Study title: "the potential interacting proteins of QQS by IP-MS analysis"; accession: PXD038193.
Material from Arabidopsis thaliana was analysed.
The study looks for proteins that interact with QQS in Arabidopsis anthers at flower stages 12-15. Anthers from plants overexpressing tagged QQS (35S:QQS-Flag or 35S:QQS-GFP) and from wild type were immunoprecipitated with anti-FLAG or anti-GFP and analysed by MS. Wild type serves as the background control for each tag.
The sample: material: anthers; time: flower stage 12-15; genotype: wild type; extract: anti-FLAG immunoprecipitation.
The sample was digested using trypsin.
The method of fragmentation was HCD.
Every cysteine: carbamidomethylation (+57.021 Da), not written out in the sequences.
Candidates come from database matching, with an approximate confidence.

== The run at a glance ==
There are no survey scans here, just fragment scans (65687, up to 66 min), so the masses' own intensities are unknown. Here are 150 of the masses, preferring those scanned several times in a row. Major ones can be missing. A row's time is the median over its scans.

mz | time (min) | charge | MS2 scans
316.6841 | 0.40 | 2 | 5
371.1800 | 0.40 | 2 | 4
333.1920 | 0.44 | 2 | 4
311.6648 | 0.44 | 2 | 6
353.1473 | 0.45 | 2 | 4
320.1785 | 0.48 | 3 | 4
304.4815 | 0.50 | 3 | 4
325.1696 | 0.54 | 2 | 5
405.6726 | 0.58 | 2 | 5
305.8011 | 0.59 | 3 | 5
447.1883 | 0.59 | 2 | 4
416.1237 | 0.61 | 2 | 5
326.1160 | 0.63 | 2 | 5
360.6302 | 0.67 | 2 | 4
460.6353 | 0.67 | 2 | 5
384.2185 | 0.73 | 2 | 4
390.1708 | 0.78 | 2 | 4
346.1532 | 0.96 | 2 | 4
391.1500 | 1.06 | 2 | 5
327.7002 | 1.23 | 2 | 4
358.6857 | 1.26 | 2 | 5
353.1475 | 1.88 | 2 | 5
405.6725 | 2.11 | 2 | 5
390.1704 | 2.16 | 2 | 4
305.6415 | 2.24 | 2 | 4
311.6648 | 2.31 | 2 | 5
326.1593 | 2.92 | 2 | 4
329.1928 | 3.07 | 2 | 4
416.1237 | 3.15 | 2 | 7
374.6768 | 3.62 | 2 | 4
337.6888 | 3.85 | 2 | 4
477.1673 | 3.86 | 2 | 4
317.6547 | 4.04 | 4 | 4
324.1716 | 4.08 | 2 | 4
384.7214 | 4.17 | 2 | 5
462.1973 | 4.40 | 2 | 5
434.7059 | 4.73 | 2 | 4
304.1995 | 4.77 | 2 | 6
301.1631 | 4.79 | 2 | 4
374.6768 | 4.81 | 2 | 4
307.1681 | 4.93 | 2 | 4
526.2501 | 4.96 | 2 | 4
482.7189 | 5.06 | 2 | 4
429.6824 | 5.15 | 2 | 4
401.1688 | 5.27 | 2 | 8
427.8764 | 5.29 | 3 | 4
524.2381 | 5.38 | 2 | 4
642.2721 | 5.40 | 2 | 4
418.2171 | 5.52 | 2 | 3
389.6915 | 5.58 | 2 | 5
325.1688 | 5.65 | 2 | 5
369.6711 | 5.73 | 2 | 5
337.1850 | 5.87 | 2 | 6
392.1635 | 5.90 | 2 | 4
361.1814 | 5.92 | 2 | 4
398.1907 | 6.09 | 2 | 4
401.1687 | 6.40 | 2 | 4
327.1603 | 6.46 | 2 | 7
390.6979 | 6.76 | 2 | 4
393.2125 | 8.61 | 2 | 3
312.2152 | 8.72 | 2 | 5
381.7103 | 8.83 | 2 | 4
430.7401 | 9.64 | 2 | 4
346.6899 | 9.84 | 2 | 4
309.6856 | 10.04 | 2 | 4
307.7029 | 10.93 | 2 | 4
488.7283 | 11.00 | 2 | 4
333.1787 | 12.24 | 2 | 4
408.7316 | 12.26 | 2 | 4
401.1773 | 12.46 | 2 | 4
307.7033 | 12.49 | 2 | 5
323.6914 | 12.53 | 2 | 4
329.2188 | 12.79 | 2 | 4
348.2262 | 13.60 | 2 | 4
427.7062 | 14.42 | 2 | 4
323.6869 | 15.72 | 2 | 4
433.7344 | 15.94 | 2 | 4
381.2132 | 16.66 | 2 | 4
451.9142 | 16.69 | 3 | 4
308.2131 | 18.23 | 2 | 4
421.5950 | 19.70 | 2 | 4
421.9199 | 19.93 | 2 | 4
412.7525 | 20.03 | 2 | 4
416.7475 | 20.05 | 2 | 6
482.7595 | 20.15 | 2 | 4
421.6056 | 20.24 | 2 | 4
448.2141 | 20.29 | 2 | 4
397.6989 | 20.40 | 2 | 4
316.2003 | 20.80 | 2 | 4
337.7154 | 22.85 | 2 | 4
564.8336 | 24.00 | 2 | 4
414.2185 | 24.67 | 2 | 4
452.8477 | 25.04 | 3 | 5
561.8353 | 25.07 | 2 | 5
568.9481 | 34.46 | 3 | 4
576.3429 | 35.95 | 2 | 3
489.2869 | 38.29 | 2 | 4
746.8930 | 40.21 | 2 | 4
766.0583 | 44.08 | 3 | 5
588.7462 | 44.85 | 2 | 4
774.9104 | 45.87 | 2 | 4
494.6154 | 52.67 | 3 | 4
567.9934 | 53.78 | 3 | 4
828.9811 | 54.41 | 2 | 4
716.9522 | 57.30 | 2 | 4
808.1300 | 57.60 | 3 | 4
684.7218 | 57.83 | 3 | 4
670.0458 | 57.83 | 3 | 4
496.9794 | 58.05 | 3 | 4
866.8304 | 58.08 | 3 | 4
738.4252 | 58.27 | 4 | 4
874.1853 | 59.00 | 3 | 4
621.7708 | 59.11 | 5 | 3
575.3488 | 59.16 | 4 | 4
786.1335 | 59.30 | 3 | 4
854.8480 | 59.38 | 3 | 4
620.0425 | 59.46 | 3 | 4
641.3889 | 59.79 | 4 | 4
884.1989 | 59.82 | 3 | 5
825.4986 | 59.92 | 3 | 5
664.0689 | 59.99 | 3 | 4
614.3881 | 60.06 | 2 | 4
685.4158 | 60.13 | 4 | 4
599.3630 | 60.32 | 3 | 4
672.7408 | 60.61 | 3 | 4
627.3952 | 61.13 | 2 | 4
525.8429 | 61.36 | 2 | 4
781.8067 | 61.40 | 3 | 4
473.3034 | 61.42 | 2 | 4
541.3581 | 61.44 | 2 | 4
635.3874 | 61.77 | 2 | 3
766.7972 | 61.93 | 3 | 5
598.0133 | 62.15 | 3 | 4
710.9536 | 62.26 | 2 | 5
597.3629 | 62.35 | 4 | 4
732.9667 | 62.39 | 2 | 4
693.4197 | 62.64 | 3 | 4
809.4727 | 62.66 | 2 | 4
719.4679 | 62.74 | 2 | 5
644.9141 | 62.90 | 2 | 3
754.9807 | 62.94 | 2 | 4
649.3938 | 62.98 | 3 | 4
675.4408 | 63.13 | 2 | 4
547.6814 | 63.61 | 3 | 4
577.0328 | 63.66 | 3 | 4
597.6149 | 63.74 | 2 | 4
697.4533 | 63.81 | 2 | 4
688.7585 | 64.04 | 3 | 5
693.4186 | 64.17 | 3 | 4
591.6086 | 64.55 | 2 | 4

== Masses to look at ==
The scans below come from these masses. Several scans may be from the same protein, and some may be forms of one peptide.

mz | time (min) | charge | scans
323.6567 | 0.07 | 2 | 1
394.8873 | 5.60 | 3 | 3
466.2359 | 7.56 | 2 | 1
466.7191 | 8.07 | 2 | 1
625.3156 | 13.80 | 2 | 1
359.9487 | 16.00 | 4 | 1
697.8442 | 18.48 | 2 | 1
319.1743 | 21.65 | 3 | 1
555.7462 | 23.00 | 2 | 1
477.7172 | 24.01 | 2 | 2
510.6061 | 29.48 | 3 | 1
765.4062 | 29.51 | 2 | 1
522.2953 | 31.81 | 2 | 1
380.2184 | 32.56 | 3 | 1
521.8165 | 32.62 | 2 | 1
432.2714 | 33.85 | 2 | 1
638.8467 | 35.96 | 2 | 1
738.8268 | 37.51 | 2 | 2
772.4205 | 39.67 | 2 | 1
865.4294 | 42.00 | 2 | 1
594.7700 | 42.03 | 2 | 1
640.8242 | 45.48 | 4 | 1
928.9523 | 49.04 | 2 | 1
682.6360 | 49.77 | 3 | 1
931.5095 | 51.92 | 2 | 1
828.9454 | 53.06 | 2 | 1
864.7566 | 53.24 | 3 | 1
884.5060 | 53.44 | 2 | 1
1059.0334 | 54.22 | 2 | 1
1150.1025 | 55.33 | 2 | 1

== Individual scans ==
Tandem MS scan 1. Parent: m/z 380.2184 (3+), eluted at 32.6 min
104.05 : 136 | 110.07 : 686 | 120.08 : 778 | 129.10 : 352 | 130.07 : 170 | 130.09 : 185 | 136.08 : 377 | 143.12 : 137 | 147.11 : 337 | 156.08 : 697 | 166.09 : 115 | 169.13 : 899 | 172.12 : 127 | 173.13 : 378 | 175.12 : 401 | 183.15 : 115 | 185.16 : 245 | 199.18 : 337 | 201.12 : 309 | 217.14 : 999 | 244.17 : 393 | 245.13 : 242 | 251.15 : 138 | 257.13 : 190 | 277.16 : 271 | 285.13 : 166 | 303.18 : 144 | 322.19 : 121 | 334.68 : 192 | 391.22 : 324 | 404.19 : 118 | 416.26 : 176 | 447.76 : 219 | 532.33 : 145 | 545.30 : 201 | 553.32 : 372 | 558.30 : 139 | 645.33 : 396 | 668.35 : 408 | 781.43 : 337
Annotated peaks: {"y1 +R": 175.12, "y2 +Q": 303.18, "y3 +I": 416.26, "y4 +H": 553.32, "y4++": 277.16, "y5 +D": 668.35, "y5++": 334.68, "y6 +L": 781.43, "y6++": 391.22, "y7++ +I": 447.76, "b2 +LM": 245.13, "a2": 217.14, "imm(M)": 104.05, "imm(H)": 110.07}
Likeliest peptide: LMILDHIQR, probability 99%

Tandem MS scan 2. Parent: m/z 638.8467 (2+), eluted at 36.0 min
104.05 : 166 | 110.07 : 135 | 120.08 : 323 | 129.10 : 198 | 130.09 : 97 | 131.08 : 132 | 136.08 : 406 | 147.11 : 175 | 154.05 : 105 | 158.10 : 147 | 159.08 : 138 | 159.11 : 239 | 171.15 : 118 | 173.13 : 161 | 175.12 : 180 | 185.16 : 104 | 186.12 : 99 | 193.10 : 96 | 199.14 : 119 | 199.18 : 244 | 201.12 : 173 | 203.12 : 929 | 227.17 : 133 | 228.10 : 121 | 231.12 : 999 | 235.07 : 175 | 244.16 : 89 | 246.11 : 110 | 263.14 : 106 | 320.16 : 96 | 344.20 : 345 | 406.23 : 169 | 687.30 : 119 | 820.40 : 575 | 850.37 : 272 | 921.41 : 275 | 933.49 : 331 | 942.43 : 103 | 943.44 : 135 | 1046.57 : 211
Annotated peaks: {"y1 +K": 147.11, "y4 +TAS": 406.23, "y8": 820.40, "y9 +L": 933.49, "y10 +I": 1046.57, "b2 +MV": 231.12, "b3 +I": 344.20, "y1-H2O": 129.10, "y1-NH3": 130.09, "a2": 203.12, "AS-CO internal": 131.08, "AS internal": 159.08, "VT-CO internal": 173.13, "IL-CO internal": 199.18, "VT internal": 201.12, "IL internal": 227.17, "imm(M)": 104.05}
Likeliest peptide: MVILGEEVTASK, probability 90%

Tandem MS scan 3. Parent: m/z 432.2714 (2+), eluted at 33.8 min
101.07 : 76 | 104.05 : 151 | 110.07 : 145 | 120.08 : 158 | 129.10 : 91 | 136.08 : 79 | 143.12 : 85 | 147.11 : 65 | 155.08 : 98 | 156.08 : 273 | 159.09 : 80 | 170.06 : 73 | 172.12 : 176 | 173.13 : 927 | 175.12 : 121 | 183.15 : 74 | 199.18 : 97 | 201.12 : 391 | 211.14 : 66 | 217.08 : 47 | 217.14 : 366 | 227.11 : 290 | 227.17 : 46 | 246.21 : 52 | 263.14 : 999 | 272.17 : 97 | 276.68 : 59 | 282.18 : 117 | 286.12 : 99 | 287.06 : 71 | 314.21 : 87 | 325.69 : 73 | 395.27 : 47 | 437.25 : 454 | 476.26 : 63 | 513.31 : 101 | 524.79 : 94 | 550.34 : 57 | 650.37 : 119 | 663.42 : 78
Annotated peaks: {"y1 +H": 156.08, "y2 +A": 227.11, "y4 +PI": 437.25, "y5 +I": 550.34, "y6 +L": 663.42, "b2 +TV": 201.12, "b3 +L": 314.21, "a2": 173.13, "IP-CO internal": 183.15, "LI-CO internal": 199.18, "IP internal": 211.14, "LI internal": 227.17, "PIA internal": 282.18, "IPIA internal": 395.27, "imm(H)": 110.07}
Likeliest peptide: TVLIPIAH, probability 98%

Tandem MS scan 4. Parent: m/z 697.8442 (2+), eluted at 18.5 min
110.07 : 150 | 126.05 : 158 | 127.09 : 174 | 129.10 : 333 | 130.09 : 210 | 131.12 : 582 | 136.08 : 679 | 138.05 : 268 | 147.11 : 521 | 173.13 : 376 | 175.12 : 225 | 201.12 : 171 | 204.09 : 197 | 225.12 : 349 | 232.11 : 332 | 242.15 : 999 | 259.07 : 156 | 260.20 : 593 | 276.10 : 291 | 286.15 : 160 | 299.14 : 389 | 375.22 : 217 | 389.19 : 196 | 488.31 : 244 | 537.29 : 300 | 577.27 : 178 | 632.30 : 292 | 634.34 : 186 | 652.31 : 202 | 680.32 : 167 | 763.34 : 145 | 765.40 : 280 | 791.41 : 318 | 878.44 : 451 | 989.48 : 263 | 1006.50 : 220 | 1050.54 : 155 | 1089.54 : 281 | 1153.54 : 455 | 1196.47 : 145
Annotated peaks: {"y1 +K": 147.11, "y2 +L": 260.20, "y3 +D": 375.22, "y4 +L": 488.31, "y7 +STD": 791.41, "y8 +S": 878.44, "y9 +Q": 1006.50, "y10 +M(+15.99)": 1153.54, "b2 +IQ": 242.15, "b3 +M(+15.99)": 389.19, "y1-H2O": 129.10, "y1-NH3": 130.09, "y9-NH3": 989.48, "y10-CH4SO": 1089.54, "y11-H2O++": 632.30, "b2-NH3": 225.12, "QM(+15.99) internal": 276.10}
Likeliest peptide: IQM(+15.99)QSSTDLDLK, probability 99%

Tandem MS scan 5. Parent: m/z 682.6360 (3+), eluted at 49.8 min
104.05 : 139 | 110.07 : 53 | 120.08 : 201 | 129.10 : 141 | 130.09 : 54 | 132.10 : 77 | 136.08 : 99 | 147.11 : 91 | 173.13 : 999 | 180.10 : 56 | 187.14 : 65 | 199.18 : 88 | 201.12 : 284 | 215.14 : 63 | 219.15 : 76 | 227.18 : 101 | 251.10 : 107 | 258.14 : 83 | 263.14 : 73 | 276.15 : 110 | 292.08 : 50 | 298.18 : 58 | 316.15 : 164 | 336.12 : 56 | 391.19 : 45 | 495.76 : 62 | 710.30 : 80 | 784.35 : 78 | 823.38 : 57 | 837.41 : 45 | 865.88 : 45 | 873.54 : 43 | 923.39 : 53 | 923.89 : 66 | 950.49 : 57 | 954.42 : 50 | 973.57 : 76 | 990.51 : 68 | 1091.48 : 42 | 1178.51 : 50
Annotated peaks: {"y1 +K": 147.11, "y2 +E": 276.15, "y6": 710.30, "y7 +L": 823.38, "y8 +M": 954.42, "y9 +H": 1091.48, "y10 +S": 1178.51, "y14++": 784.35, "y15++ +Y": 865.88, "y16++ +D": 923.39, "b2 +SL": 201.12, "b3 +D": 316.15, "y1-H2O": 129.10, "y1-NH3": 130.09, "y2-H2O": 258.14, "a2": 173.13, "DYG internal": 336.12, "imm(M)": 104.05, "imm(H)": 110.07, "imm(F)": 120.08, "imm(Y)": 136.08, "y16++ isotope": 923.89}
Likeliest peptide: SLDYGANFSHMLGFDDEK, probability 99%

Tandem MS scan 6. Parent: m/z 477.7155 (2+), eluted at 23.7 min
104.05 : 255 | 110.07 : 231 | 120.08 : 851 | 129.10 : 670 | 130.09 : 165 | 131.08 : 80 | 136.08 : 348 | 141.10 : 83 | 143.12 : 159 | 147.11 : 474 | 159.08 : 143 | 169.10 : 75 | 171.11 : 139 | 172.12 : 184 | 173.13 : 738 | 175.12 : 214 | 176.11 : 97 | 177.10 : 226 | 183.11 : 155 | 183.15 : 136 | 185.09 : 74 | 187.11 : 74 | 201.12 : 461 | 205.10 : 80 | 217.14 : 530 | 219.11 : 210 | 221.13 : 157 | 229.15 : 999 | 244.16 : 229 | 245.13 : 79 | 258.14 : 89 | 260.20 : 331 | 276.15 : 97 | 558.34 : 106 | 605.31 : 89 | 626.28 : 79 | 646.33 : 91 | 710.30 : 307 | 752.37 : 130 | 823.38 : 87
Against scan 5, this peptide measures about 1091.47 Da lighter. The peaks in common include that scan's y1, y2, y6 and y7.
Annotated peaks: {"y1 +K": 147.11, "y2 +E": 276.15, "y6": 710.30, "y7 +L": 823.38, "b2 +ML": 245.13, "y1-H2O": 129.10, "y1-NH3": 130.09, "y2-H2O": 258.14, "a2": 217.14, "imm(M)": 104.05, "imm(F)": 120.08}
Likeliest peptide: MLGFDDEK, probability 95%

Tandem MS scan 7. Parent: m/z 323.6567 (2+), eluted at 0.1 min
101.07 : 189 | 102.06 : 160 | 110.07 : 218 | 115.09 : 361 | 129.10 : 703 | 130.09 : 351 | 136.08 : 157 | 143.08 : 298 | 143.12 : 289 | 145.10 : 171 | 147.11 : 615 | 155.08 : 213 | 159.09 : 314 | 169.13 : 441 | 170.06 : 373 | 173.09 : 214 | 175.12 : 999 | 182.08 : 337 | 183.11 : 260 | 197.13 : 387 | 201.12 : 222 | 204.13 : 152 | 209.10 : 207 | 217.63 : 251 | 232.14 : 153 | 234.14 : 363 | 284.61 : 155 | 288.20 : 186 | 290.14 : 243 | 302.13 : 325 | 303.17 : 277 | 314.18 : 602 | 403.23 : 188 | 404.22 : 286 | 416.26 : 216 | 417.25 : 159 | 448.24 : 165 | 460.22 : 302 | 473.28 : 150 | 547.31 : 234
Annotated peaks: {"y1 +R": 175.12, "y2 +G": 232.14, "y6": 460.22, "imm(W)": 159.09}
Likeliest peptide: WGGGGGR, probability 45%

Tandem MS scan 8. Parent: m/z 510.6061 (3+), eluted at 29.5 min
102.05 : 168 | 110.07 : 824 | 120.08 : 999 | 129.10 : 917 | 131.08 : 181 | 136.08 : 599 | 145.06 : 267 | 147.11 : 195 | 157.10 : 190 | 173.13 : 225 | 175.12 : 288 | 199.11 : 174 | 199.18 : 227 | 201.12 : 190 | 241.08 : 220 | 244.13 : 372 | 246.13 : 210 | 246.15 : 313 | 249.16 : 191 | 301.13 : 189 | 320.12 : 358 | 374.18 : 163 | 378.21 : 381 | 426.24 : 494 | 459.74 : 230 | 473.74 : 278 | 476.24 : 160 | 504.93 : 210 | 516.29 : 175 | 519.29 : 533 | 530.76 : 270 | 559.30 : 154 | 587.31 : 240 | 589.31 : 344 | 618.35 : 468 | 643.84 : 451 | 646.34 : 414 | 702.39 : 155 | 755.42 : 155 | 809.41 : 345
Annotated peaks: {"y1 +R": 175.12, "y2 +A": 246.15, "y4 +TE": 476.24, "y6 +GL": 646.34, "y7 +Y": 809.41, "y8++ +H": 473.74, "y9++ +N": 530.76, "y10++ +L": 587.31, "y11++ +L": 643.84, "b2 +SG": 145.06, "b3 +V": 244.13, "p-NH3+++": 504.93, "imm(E)": 102.05, "imm(H)": 110.07, "imm(Y)": 136.08}
Likeliest peptide: SGVLLNHYGLTEAR, probability 99%

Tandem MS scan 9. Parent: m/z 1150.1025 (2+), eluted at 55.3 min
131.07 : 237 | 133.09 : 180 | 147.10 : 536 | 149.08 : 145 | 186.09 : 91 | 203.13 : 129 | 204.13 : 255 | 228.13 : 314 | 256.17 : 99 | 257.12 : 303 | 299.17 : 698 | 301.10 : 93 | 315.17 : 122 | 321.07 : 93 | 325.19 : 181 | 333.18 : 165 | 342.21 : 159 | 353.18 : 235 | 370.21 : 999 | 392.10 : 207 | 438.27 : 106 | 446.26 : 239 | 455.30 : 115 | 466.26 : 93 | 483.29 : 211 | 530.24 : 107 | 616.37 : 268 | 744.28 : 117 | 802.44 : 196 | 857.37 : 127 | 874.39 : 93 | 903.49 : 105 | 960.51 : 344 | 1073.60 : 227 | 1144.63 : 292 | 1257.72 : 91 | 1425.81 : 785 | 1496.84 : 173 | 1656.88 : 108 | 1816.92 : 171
Annotated peaks: {"y2 +GK": 204.13, "y3 +E": 333.18, "y4 +L": 446.26, "y6 +GL": 616.37, "y7 +W": 802.44, "y8 +T": 903.49, "y9 +G": 960.51, "y10 +L": 1073.60, "y11 +A": 1144.63, "y12 +L": 1257.72, "y14 +PA": 1425.81, "y15 +A": 1496.84, "y16 +C": 1656.88, "y17 +C": 1816.92, "b2 +LN": 228.13, "b3 +A": 299.17, "b4 +A": 370.21, "b5 +I": 483.29, "b8 +CCA": 874.39, "y3-H2O": 315.17, "b4-NH3": 353.18, "a4": 342.21, "a5": 455.30, "NA internal": 186.09, "AAI internal": 256.17, "NAA internal": 257.12, "CC internal": 321.07, "CCA internal": 392.10}
Likeliest peptide: LNAAICCAPALALGTWGLLEGK, probability 99%

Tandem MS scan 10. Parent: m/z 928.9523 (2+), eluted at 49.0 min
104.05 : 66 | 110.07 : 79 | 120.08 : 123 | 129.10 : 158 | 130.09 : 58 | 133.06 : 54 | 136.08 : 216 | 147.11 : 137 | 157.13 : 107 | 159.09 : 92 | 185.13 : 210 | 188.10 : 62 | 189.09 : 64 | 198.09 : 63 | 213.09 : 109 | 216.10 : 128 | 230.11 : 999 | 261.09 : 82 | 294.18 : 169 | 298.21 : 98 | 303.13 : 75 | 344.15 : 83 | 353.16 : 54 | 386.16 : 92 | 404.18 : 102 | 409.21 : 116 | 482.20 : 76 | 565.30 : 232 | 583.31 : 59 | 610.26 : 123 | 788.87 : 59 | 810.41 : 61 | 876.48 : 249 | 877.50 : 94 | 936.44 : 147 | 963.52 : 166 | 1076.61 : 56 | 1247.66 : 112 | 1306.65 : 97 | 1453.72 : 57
Annotated peaks: {"y1 +K": 147.11, "y2 +F": 294.18, "y3 +D": 409.21, "y5 +GV": 565.30, "y8 +PTI": 876.48, "y9 +S": 963.52, "y10 +L": 1076.61, "y12 +DD": 1306.65, "y13 +F": 1453.72, "b2 +TS": 189.09, "b3 +N": 303.13, "b4 +T": 404.18, "y1-H2O": 129.10, "y1-NH3": 130.09, "b4-H2O": 386.16, "PTIGVD internal": 583.31, "imm(F)": 120.08}
Likeliest peptide: TSNTFDDLSPTIGVDFK, probability 99%

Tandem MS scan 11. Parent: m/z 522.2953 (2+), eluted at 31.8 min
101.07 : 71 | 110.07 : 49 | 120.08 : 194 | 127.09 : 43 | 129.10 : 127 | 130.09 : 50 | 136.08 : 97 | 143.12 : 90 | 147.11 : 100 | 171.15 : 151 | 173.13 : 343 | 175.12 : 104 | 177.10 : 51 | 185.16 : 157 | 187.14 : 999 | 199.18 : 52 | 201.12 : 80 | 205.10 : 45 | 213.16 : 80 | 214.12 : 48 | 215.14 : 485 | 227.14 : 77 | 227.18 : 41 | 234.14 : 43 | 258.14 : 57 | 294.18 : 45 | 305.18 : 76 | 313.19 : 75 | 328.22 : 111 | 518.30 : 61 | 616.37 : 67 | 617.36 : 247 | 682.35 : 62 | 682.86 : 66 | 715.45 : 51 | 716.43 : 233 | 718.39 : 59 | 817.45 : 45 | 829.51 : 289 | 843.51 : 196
Annotated peaks: {"y1 +R": 175.12, "a1": 101.07}
Likeliest peptide: QDKDVAVLR, probability 35%

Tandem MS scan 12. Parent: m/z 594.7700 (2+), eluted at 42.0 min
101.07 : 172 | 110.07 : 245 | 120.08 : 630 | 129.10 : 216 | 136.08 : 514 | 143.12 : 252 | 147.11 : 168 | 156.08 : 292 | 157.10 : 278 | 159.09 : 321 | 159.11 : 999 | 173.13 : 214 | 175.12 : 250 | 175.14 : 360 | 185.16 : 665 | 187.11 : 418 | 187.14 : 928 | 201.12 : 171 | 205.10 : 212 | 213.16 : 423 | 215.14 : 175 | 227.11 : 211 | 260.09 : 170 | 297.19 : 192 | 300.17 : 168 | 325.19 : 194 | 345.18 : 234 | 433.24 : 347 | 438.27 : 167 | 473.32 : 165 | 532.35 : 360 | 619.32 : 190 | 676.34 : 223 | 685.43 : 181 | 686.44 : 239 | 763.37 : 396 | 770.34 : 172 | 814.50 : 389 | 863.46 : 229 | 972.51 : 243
Annotated peaks: {"y1 +H": 156.08, "y2 +A": 227.11, "y6": 770.34, "b2 +SV": 187.11, "a2": 159.11, "imm(H)": 110.07, "imm(W)": 159.09}
Likeliest peptide: SVTMDWLEAH, probability 50%

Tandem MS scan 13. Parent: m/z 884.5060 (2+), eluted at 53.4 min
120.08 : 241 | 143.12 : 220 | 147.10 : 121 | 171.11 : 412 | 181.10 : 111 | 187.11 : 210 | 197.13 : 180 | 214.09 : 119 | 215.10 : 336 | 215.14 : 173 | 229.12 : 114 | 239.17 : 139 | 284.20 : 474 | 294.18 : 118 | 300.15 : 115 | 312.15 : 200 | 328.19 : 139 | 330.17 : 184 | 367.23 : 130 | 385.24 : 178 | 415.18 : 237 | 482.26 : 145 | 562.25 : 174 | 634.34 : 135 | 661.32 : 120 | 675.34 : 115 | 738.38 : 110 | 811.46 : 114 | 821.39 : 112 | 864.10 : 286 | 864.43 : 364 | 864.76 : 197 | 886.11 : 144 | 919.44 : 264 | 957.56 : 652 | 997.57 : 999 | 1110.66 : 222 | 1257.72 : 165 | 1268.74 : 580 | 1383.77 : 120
Annotated peaks: {"y6": 634.34, "y9 +PLL": 957.56, "y12 +PTL": 1268.74, "y13 +D": 1383.77, "b2 +GL": 171.11, "b3 +L": 284.20, "b4 +T": 385.24, "b8": 811.46, "b4-H2O": 367.23, "b5-H2O": 482.26, "a2": 143.12, "LTD-H2O internal": 312.15, "LTD internal": 330.17, "TDPT internal": 415.18}
Likeliest peptide: GLLTDPTLPLLTDSALK, probability 90%

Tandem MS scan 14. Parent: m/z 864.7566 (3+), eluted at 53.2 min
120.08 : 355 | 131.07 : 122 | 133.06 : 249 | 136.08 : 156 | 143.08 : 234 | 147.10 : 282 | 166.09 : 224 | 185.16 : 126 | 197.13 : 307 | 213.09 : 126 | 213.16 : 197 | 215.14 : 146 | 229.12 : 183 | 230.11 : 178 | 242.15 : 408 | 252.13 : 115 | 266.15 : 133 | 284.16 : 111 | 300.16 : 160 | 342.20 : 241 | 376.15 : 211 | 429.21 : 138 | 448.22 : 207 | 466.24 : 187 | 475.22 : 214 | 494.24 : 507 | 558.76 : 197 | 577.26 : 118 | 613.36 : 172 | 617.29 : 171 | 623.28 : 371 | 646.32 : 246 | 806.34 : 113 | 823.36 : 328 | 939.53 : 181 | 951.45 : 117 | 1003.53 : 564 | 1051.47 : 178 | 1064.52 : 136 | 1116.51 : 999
Annotated peaks: {"y1 +F": 166.09, "y5": 623.28, "y10": 1116.51, "y10++": 558.76, "b2 +AA": 143.08, "b3 +V": 242.15, "b6 +PDY": 617.29, "AID internal": 300.16, "PDY internal": 376.15, "VPDY internal": 475.22, "PSTAH internal": 494.24, "imm(F)": 120.08, "imm(Y)": 136.08}
Likeliest peptide: AAVPDYVYNAIDALPSTAHPMTQF, probability 90%

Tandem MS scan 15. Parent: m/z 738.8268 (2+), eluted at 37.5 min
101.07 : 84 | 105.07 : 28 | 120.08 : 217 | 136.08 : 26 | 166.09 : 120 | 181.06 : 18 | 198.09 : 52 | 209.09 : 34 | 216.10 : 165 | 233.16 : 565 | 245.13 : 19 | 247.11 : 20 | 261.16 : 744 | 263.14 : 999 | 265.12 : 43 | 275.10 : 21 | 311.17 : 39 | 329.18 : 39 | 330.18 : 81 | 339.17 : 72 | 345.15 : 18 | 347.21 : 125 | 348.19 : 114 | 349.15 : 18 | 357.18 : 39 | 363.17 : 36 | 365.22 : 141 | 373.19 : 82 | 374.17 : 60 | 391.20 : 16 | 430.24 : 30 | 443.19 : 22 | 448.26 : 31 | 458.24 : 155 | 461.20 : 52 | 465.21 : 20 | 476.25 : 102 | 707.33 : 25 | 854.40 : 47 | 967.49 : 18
Annotated peaks: {"y4": 465.21, "y6 +LE": 707.33, "y7 +F": 854.40, "y8 +L": 967.49, "b2-H2O": 275.10, "a2": 265.12, "imm(F)": 120.08, "imm(Y)": 136.08}
Likeliest peptide: EYGCLFLECSAK, probability 90%

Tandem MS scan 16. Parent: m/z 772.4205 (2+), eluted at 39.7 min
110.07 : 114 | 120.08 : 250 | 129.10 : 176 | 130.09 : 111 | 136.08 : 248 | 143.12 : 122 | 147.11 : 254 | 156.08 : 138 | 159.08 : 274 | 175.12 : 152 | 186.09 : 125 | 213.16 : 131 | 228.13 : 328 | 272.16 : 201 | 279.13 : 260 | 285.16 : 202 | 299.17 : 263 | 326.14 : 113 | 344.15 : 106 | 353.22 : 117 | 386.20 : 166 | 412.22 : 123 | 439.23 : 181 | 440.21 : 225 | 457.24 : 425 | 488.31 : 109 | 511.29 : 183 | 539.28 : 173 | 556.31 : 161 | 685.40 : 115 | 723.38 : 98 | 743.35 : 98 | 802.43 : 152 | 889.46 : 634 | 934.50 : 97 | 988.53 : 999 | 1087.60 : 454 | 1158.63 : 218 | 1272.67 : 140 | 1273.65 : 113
Annotated peaks: {"y1 +K": 147.11, "y4 +ELV": 488.31, "y7 +ANE": 802.43, "y8 +S": 889.46, "y9 +V": 988.53, "y10 +V": 1087.60, "y11 +A": 1158.63, "y12 +N": 1272.67, "b2 +SA": 159.08, "b3 +L": 272.16, "b4 +N": 386.20, "b5 +A": 457.24, "b6 +V": 556.31, "y1-H2O": 129.10, "y1-NH3": 130.09, "b5-H2O": 439.23, "b5-NH3": 440.21, "b6-NH3": 539.28, "NA internal": 186.09, "LV internal": 213.16, "LN internal": 228.13, "NAV internal": 285.16, "ALN internal": 299.17}
Likeliest peptide: SALNAVVSANEELVK, probability 99%

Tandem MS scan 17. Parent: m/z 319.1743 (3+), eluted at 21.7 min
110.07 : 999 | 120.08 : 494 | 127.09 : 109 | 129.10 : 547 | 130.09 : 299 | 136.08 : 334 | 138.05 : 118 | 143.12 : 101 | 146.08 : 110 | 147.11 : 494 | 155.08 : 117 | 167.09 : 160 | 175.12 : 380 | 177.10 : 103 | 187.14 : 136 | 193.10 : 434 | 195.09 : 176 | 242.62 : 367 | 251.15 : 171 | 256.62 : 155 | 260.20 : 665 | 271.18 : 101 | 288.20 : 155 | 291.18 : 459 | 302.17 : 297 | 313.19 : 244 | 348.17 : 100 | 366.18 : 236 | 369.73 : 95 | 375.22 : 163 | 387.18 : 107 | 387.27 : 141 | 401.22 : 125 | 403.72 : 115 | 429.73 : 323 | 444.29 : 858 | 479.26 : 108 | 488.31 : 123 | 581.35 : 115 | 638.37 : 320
Annotated peaks: {"y1 +R": 175.12, "y2 +L": 288.20, "y3 +V": 387.27, "y4 +G": 444.29, "y5 +H": 581.35, "y5++": 291.18, "y6 +G": 638.37, "y7++ +Y": 401.22, "y8++ +G": 429.73, "b2 +PG": 155.08, "b5++ +YGH": 256.62, "y2-NH3": 271.18, "a2": 127.09, "GH-CO internal": 167.09, "GH internal": 195.09, "imm(H)": 110.07, "imm(Y)": 136.08}
Likeliest peptide: PGYGHGVLR, probability 99%

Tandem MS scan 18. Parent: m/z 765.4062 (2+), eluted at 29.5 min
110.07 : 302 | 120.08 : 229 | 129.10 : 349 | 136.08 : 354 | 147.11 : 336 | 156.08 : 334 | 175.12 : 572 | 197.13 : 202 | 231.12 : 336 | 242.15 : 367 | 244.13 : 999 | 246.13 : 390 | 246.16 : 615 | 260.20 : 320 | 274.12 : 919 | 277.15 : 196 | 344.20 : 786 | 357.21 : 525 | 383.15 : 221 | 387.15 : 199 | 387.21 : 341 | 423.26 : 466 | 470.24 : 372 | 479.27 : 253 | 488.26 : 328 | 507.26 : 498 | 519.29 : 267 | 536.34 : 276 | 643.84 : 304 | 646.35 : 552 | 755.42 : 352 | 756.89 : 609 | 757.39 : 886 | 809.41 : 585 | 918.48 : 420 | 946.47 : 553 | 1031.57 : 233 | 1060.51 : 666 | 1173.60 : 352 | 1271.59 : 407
The same neutral mass as scan 8, at another charge and at about the same time. Shared peaks include scan 8's b3, y1, y2, y6, y7 and y11++.
Annotated peaks: {"y1 +R": 175.12, "y2 +A": 246.16, "y6": 646.35, "y7 +Y": 809.41, "y8 +H": 946.47, "y9 +N": 1060.51, "y10 +L": 1173.60, "y11++ +L": 643.84, "b3 +SGV": 244.13, "b4 +L": 357.21, "p-NH3++": 756.89, "imm(H)": 110.07, "imm(Y)": 136.08, "p-NH3++ isotope": 757.39}
Likeliest peptide: SGVLLNHYGLTEAR, probability 99%

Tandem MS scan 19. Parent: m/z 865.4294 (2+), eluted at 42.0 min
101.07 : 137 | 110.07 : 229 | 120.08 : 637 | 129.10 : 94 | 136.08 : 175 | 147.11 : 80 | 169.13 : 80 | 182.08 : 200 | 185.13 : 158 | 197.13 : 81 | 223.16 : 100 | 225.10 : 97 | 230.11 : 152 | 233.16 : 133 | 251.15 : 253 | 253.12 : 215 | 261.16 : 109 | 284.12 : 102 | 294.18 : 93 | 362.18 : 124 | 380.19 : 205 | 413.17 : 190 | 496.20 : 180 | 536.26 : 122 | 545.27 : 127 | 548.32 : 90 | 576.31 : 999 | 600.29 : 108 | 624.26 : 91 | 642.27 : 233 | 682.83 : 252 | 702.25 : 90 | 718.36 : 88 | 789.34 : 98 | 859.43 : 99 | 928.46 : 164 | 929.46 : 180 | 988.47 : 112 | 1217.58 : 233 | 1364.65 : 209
Annotated peaks: {"y6": 718.36, "a1": 101.07}
Likeliest peptide: QLGQLLDEDPALM(+15.99)DR, probability 50%

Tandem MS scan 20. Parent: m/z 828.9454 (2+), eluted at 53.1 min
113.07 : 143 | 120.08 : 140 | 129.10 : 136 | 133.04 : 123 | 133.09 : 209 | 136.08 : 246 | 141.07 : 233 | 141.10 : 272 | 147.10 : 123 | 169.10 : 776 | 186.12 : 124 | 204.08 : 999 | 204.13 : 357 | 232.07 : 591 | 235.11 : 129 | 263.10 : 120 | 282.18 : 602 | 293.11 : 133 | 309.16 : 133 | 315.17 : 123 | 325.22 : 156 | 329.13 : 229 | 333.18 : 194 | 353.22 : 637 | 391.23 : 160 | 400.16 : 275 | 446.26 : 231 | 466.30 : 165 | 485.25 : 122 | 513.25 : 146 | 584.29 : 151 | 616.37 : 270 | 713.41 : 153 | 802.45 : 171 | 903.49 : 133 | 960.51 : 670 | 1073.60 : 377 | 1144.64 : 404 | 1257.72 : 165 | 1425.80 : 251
Against scan 9, the neutral mass is about 642.31 Da lighter. Shared peaks include that scan's y6, y7, y8, y9, y10, y11, y12 and y14. Moved by the same mass: scan 9's b8 to 232.07 (b2 here).
Annotated peaks: {"y2 +GK": 204.13, "y3 +E": 333.18, "y4 +L": 446.26, "y6 +GL": 616.37, "y7 +W": 802.45, "y8 +T": 903.49, "y9 +G": 960.51, "y10 +L": 1073.60, "y11 +A": 1144.64, "y12 +L": 1257.72, "y14 +PA": 1425.80, "y14++": 713.41, "b2 +CA": 232.07, "b3 +P": 329.13, "b4 +A": 400.16, "b5 +L": 513.25, "b6 +A": 584.29, "y1-H2O": 129.10, "y2-H2O": 186.12, "y3-H2O": 315.17, "a1": 133.04, "a2": 204.08, "a5": 485.25, "AP-CO internal": 141.10, "AP internal": 169.10, "PAL internal": 282.18, "APAL internal": 353.22, "PALAL internal": 466.30}
Likeliest peptide: CAPALALGTWGLLEGK, probability 99%

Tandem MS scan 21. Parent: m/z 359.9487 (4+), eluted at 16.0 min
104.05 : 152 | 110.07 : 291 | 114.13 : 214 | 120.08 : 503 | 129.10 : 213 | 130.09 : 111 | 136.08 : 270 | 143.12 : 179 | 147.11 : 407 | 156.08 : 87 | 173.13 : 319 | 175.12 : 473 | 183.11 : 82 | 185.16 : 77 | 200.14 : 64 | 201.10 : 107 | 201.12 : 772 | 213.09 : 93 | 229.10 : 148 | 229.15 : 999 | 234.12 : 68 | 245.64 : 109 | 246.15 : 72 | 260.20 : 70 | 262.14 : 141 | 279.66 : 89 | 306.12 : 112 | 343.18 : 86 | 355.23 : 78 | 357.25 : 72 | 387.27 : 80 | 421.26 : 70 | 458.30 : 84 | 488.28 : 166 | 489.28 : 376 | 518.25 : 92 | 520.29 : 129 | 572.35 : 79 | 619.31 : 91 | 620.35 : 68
Annotated peaks: {"y1 +R": 175.12, "y3 +VI": 387.27, "b3-NH3": 306.12, "b6-NH3": 619.31, "imm(H)": 110.07, "imm(Y)": 136.08}
Likeliest peptide: QGHIVTNYHVIR, probability 60%

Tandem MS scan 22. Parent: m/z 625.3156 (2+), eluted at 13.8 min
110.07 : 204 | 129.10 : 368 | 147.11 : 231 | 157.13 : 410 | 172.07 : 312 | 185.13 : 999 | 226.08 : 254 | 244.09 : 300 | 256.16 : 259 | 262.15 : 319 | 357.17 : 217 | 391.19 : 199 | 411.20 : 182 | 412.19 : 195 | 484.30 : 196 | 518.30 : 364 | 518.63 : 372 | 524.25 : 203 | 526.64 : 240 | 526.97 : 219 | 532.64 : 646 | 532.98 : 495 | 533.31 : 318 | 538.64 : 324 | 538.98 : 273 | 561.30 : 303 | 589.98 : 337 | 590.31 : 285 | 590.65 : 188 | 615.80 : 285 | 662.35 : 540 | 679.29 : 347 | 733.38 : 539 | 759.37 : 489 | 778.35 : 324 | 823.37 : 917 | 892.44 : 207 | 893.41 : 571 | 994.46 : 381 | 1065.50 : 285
Annotated peaks: {"y2 +SR": 262.15, "y3 +E": 391.19, "y5 +AV": 561.30, "y6 +T": 662.35, "y7 +A": 733.38, "y8 +C": 893.41, "y9 +T": 994.46, "y10 +A": 1065.50, "b2 +LA": 185.13, "b3 +A": 256.16, "y10-H2O++": 524.25, "a2": 157.13}
Likeliest peptide: LAATCATAVESR, probability 99%

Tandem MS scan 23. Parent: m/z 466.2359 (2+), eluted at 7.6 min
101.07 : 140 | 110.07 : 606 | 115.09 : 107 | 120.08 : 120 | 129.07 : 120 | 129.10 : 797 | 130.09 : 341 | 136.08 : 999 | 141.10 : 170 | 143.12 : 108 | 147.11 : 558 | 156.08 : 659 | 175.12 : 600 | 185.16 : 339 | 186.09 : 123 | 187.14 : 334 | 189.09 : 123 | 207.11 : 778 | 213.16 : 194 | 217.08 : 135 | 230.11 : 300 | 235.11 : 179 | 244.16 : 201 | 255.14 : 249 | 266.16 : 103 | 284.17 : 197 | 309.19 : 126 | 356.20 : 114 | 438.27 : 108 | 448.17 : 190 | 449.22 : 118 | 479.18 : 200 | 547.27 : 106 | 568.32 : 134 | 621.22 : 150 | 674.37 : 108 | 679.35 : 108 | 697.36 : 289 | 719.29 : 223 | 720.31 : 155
Annotated peaks: {"y1 +K": 147.11, "y2 +H": 284.17, "y5 +NGI": 568.32, "y6 +E": 697.36, "b2 +AY": 235.11, "y1-H2O": 129.10, "y1-NH3": 130.09, "y2-H2O": 266.16, "y6-H2O": 679.35, "a2": 207.11, "imm(H)": 110.07, "imm(Y)": 136.08}
Likeliest peptide: AYENGIHK, probability 99%

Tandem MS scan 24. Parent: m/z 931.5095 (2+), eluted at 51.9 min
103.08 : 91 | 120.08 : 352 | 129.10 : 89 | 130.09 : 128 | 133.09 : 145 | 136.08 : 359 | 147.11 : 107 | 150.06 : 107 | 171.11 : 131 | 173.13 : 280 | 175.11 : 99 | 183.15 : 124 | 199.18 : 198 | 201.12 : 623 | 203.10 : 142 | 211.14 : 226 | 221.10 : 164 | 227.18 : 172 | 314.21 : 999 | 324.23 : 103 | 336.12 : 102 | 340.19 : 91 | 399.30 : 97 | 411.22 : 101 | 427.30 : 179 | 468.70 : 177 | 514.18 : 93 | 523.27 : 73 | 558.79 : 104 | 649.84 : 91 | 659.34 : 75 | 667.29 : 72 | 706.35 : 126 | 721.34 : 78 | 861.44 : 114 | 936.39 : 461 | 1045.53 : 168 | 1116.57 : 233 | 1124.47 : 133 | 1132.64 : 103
Annotated peaks: {"y1 +M": 150.06, "y2 +A": 221.10, "b2 +TV": 201.12, "b3 +L": 314.21, "b4 +I": 427.30, "b11": 1132.64, "a2": 173.13, "a4": 399.30, "LIP internal": 324.23, "EPL internal": 340.19, "PLEA internal": 411.22}
Likeliest peptide: TVLIPIAHGTEPLEAVAM, probability 75%

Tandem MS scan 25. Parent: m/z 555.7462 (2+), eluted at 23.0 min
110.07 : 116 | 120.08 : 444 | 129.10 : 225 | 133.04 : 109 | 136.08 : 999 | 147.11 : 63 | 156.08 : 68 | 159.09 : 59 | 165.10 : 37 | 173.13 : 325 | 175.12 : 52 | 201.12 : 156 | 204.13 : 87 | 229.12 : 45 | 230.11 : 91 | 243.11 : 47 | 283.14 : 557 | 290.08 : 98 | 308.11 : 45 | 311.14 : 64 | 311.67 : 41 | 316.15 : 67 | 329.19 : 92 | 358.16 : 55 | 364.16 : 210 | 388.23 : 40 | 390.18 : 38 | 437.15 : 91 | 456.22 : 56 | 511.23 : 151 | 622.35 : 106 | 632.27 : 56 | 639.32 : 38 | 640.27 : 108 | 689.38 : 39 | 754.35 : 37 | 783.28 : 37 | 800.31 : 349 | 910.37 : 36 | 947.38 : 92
Relative to scan 5, this peptide measures about 935.41 Da lighter. Recurring here: that scan's b2 and b3. Shifted by that mass: that scan's y9 to 156.08 (y1 here), y10 to 243.11 (y2 here).
Annotated peaks: {"y1 +H": 156.08, "y2 +S": 243.11, "y3 +F": 390.18, "y6 +GAN": 632.27, "y8 +DY": 910.37, "b2 +SL": 201.12, "b3 +D": 316.15, "a2": 173.13, "LD internal": 229.12, "imm(H)": 110.07, "imm(F)": 120.08, "imm(Y)": 136.08}
Likeliest peptide: SLDYGANFSH, probability 85%

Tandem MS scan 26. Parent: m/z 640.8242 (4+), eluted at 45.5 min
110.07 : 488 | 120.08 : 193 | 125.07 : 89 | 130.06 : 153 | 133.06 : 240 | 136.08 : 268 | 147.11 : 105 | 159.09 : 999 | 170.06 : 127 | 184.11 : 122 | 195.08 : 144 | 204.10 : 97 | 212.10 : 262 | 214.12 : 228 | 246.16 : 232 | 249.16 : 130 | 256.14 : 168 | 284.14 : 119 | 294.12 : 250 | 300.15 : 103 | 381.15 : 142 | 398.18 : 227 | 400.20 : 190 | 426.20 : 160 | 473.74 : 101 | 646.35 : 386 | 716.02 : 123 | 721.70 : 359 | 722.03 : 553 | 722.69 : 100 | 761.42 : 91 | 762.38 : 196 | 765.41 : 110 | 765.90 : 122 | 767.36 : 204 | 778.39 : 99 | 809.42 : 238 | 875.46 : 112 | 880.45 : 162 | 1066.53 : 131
Against scan 18, this peptide measures about 1030.47 Da heavier. Recurring here: that scan's y2, y6 and y7.
Annotated peaks: {"y2 +AR": 246.16, "y6": 646.35, "y7 +Y": 809.42, "y8++ +H": 473.74, "y14++": 765.41, "y20+++": 721.70, "b2 +NP": 212.10, "b3 +W": 398.18, "b2-NH3": 195.08, "b3-NH3": 381.15, "a2": 184.11, "NV internal": 214.12, "PW-CO internal": 256.14, "PW internal": 284.14, "PNVD internal": 426.20, "imm(H)": 110.07, "imm(Y)": 136.08, "imm(W)": 159.09, "y20+++ isotope": 722.03, "y14++ isotope": 765.90}
Likeliest peptide: NPWPNVDAHSGVLLNHYGLTEAR, probability 90%

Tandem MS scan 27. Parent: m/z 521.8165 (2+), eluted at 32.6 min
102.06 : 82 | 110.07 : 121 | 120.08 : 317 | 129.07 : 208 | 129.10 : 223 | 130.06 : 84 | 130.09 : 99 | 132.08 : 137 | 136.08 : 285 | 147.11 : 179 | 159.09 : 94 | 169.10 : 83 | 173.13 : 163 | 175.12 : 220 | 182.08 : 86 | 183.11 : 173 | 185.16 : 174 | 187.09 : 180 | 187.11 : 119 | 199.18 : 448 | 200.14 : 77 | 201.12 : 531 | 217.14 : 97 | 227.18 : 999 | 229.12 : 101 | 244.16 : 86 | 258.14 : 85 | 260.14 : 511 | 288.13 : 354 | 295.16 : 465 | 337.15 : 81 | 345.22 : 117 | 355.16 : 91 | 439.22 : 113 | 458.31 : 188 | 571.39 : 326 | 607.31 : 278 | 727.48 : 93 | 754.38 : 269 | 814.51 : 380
Annotated peaks: {"y1 +R": 175.12, "y3 +AV": 345.22, "y4 +L": 458.31, "y5 +I": 571.39, "y7 +GV": 727.48, "y8 +S": 814.51, "b2 +EV": 229.12, "b4-H2O": 355.16, "a1": 102.06, "a2": 201.12}
Likeliest peptide: EVSGVILAVR, probability 98%

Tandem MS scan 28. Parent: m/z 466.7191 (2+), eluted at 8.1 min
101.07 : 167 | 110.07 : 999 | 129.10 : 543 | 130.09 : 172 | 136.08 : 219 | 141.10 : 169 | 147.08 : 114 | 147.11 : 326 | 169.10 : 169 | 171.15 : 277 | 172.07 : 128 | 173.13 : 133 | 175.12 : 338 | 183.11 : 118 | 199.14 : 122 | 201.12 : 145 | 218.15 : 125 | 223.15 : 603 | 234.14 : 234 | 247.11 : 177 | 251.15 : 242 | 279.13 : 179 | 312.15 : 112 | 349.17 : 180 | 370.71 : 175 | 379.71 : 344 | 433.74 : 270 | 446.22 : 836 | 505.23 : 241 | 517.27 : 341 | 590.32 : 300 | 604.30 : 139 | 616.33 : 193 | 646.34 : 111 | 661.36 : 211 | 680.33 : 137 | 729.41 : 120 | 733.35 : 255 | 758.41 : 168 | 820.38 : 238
Annotated peaks: {"y1 +K": 147.11, "y3 +SD": 349.17, "y4 +P": 446.22, "y6 +SI": 646.34, "b2 +NG": 172.07, "y1-H2O": 129.10, "y1-NH3": 130.09}
Likeliest peptide: NGDSIPSDK, probability 99%

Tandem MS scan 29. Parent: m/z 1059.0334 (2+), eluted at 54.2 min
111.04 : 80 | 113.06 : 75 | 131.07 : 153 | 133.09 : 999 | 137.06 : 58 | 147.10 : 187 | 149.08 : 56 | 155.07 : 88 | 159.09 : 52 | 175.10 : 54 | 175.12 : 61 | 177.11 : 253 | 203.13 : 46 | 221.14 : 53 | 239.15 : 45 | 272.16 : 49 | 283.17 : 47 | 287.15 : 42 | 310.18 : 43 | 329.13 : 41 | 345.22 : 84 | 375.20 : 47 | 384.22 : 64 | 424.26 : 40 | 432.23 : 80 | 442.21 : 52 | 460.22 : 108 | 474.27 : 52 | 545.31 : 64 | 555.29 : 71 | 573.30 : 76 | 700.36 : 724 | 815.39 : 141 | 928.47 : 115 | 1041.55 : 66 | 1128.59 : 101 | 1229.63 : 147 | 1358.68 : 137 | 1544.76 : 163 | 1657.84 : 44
Annotated peaks: {"y1 +R": 175.12, "y3 +GI": 345.22, "y4 +E": 474.27, "y6 +PE": 700.36, "y7 +D": 815.39, "y8 +L": 928.47, "y9 +L": 1041.55, "y10 +S": 1128.59, "y11 +T": 1229.63, "y12 +E": 1358.68, "y13 +W": 1544.76, "y14 +L": 1657.84, "b5": 460.22, "b6 +L": 573.30, "b4-H2O": 329.13, "b5-H2O": 442.21, "b6-H2O": 555.29, "a5": 432.23, "a6": 545.31, "TGL internal": 272.16, "imm(W)": 159.09}
Likeliest peptide: GMTGLLWETSLLDPEEGIR, probability 99%

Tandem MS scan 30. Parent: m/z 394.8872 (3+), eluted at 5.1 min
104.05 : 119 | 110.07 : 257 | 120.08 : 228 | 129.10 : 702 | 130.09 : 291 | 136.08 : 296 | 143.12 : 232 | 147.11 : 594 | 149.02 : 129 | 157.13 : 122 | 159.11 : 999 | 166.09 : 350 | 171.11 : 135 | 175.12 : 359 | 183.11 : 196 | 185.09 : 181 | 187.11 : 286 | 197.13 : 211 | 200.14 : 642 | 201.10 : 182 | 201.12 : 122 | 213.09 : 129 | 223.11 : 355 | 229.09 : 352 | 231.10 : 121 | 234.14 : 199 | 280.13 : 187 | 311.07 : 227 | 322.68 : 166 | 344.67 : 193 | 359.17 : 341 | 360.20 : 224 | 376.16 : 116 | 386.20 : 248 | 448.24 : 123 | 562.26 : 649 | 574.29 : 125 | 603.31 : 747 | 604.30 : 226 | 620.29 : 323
Annotated peaks: {"y1 +K": 147.11, "y4 +VSD": 448.24, "y6++ +PV": 322.68, "b2 +KA": 200.14, "y1-H2O": 129.10, "y1-NH3": 130.09, "y3-H2O++": 166.09, "b2-NH3": 183.11, "imm(H)": 110.07}
Likeliest peptide: KATTHPVVSDK, probability 90%

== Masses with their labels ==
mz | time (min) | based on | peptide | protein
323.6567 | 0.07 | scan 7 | WGGGGGR (only a guess) | RH30, if the peptide is right
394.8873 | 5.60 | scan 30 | KATTHPVVSDK | DJ1A
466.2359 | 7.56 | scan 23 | AYENGIHK | CSY4
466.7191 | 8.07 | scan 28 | NGDSIPSDK | CSY4
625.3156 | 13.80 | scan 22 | LAATCATAVESR | DJ1A
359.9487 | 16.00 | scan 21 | QGHIVTNYHVIR (uncertain) | DEGP1, if the peptide is right
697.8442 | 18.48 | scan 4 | IQM(+15.99)QSSTDLDLK | CSY4
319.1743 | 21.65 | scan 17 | PGYGHGVLR | CSY4 (or a close relative)
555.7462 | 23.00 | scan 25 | SLDYGANFSH | CSY4 (or a close relative)
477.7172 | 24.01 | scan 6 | MLGFDDEK | CSY4
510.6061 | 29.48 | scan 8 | SGVLLNHYGLTEAR | CSY4
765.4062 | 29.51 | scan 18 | SGVLLNHYGLTEAR | CSY4
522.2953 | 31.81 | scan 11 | QDKDVAVLR (only a guess) | DEGP1, if the peptide is right
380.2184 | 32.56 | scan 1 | LMILDHIQR | HP30-1
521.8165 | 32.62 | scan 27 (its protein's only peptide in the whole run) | EVSGVILAVR | Leucine carboxyl methyltransferase (Q9FMY9) (rests on one peptide)
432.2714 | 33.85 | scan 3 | TVLIPIAH | DJ1A
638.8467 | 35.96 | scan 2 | MVILGEEVTASK | PFP-ALPHA2
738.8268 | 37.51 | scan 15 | EYGCLFLECSAK | RABC1
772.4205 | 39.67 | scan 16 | SALNAVVSANEELVK | ABCF4
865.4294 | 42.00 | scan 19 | QLGQLLDEDPALM(+15.99)DR (only a guess) | DRP1E, if the peptide is right
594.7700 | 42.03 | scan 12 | SVTMDWLEAH (only a guess) | CSY4, if the peptide is right
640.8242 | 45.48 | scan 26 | NPWPNVDAHSGVLLNHYGLTEAR | CSY4
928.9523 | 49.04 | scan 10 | TSNTFDDLSPTIGVDFK | RABC1
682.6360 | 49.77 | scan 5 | SLDYGANFSHMLGFDDEK | CSY4
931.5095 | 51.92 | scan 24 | TVLIPIAHGTEPLEAVAM (uncertain) | DJ1A, if the peptide is right
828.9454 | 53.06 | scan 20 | CAPALALGTWGLLEGK | DJ1A
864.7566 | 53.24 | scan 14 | AAVPDYVYNAIDALPSTAHPMTQF | CSY4
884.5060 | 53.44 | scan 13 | GLLTDPTLPLLTDSALK | HP30-1
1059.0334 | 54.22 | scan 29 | GMTGLLWETSLLDPEEGIR | CSY4
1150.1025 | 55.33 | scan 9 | LNAAICCAPALALGTWGLLEGK | DJ1A

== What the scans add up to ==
- Scans 1 and 13: 2 peptides of Chloroplastic import inner membrane translocase subunit HP30-1 (HP30-1, Q9SCK3). These scans cover residues 218-234 and 244-252 of its 261 residues.
- Scans 3, 9, 20, 22 and 30: 5 peptides of Protein DJ-1 homolog A (DJ1A, Q9FPF0). These scans cover residues 7-14, 102-123, 135-146 and 330-340 of its 392 residues. Scan 24 may belong here too.
- Scans 4, 5, 6, 8, 14, 17, 18, 23, 25, 26, 28 and 29: 11 peptides of Citrate synthase 4, mitochondrial (CSY4, P20115). These scans cover residues 31-42, 82-100, 153-176, 192-199, 231-257, 350-358 and 403-425 of its 474 residues. 2 of the peptides could also come from a close relative. Scan 12 may belong here too.
- Scans 10 and 15: 2 peptides of Ras-related protein RABC1 (RABC1, O23657). These scans cover residues 34-50 and 148-159 of its 212 residues.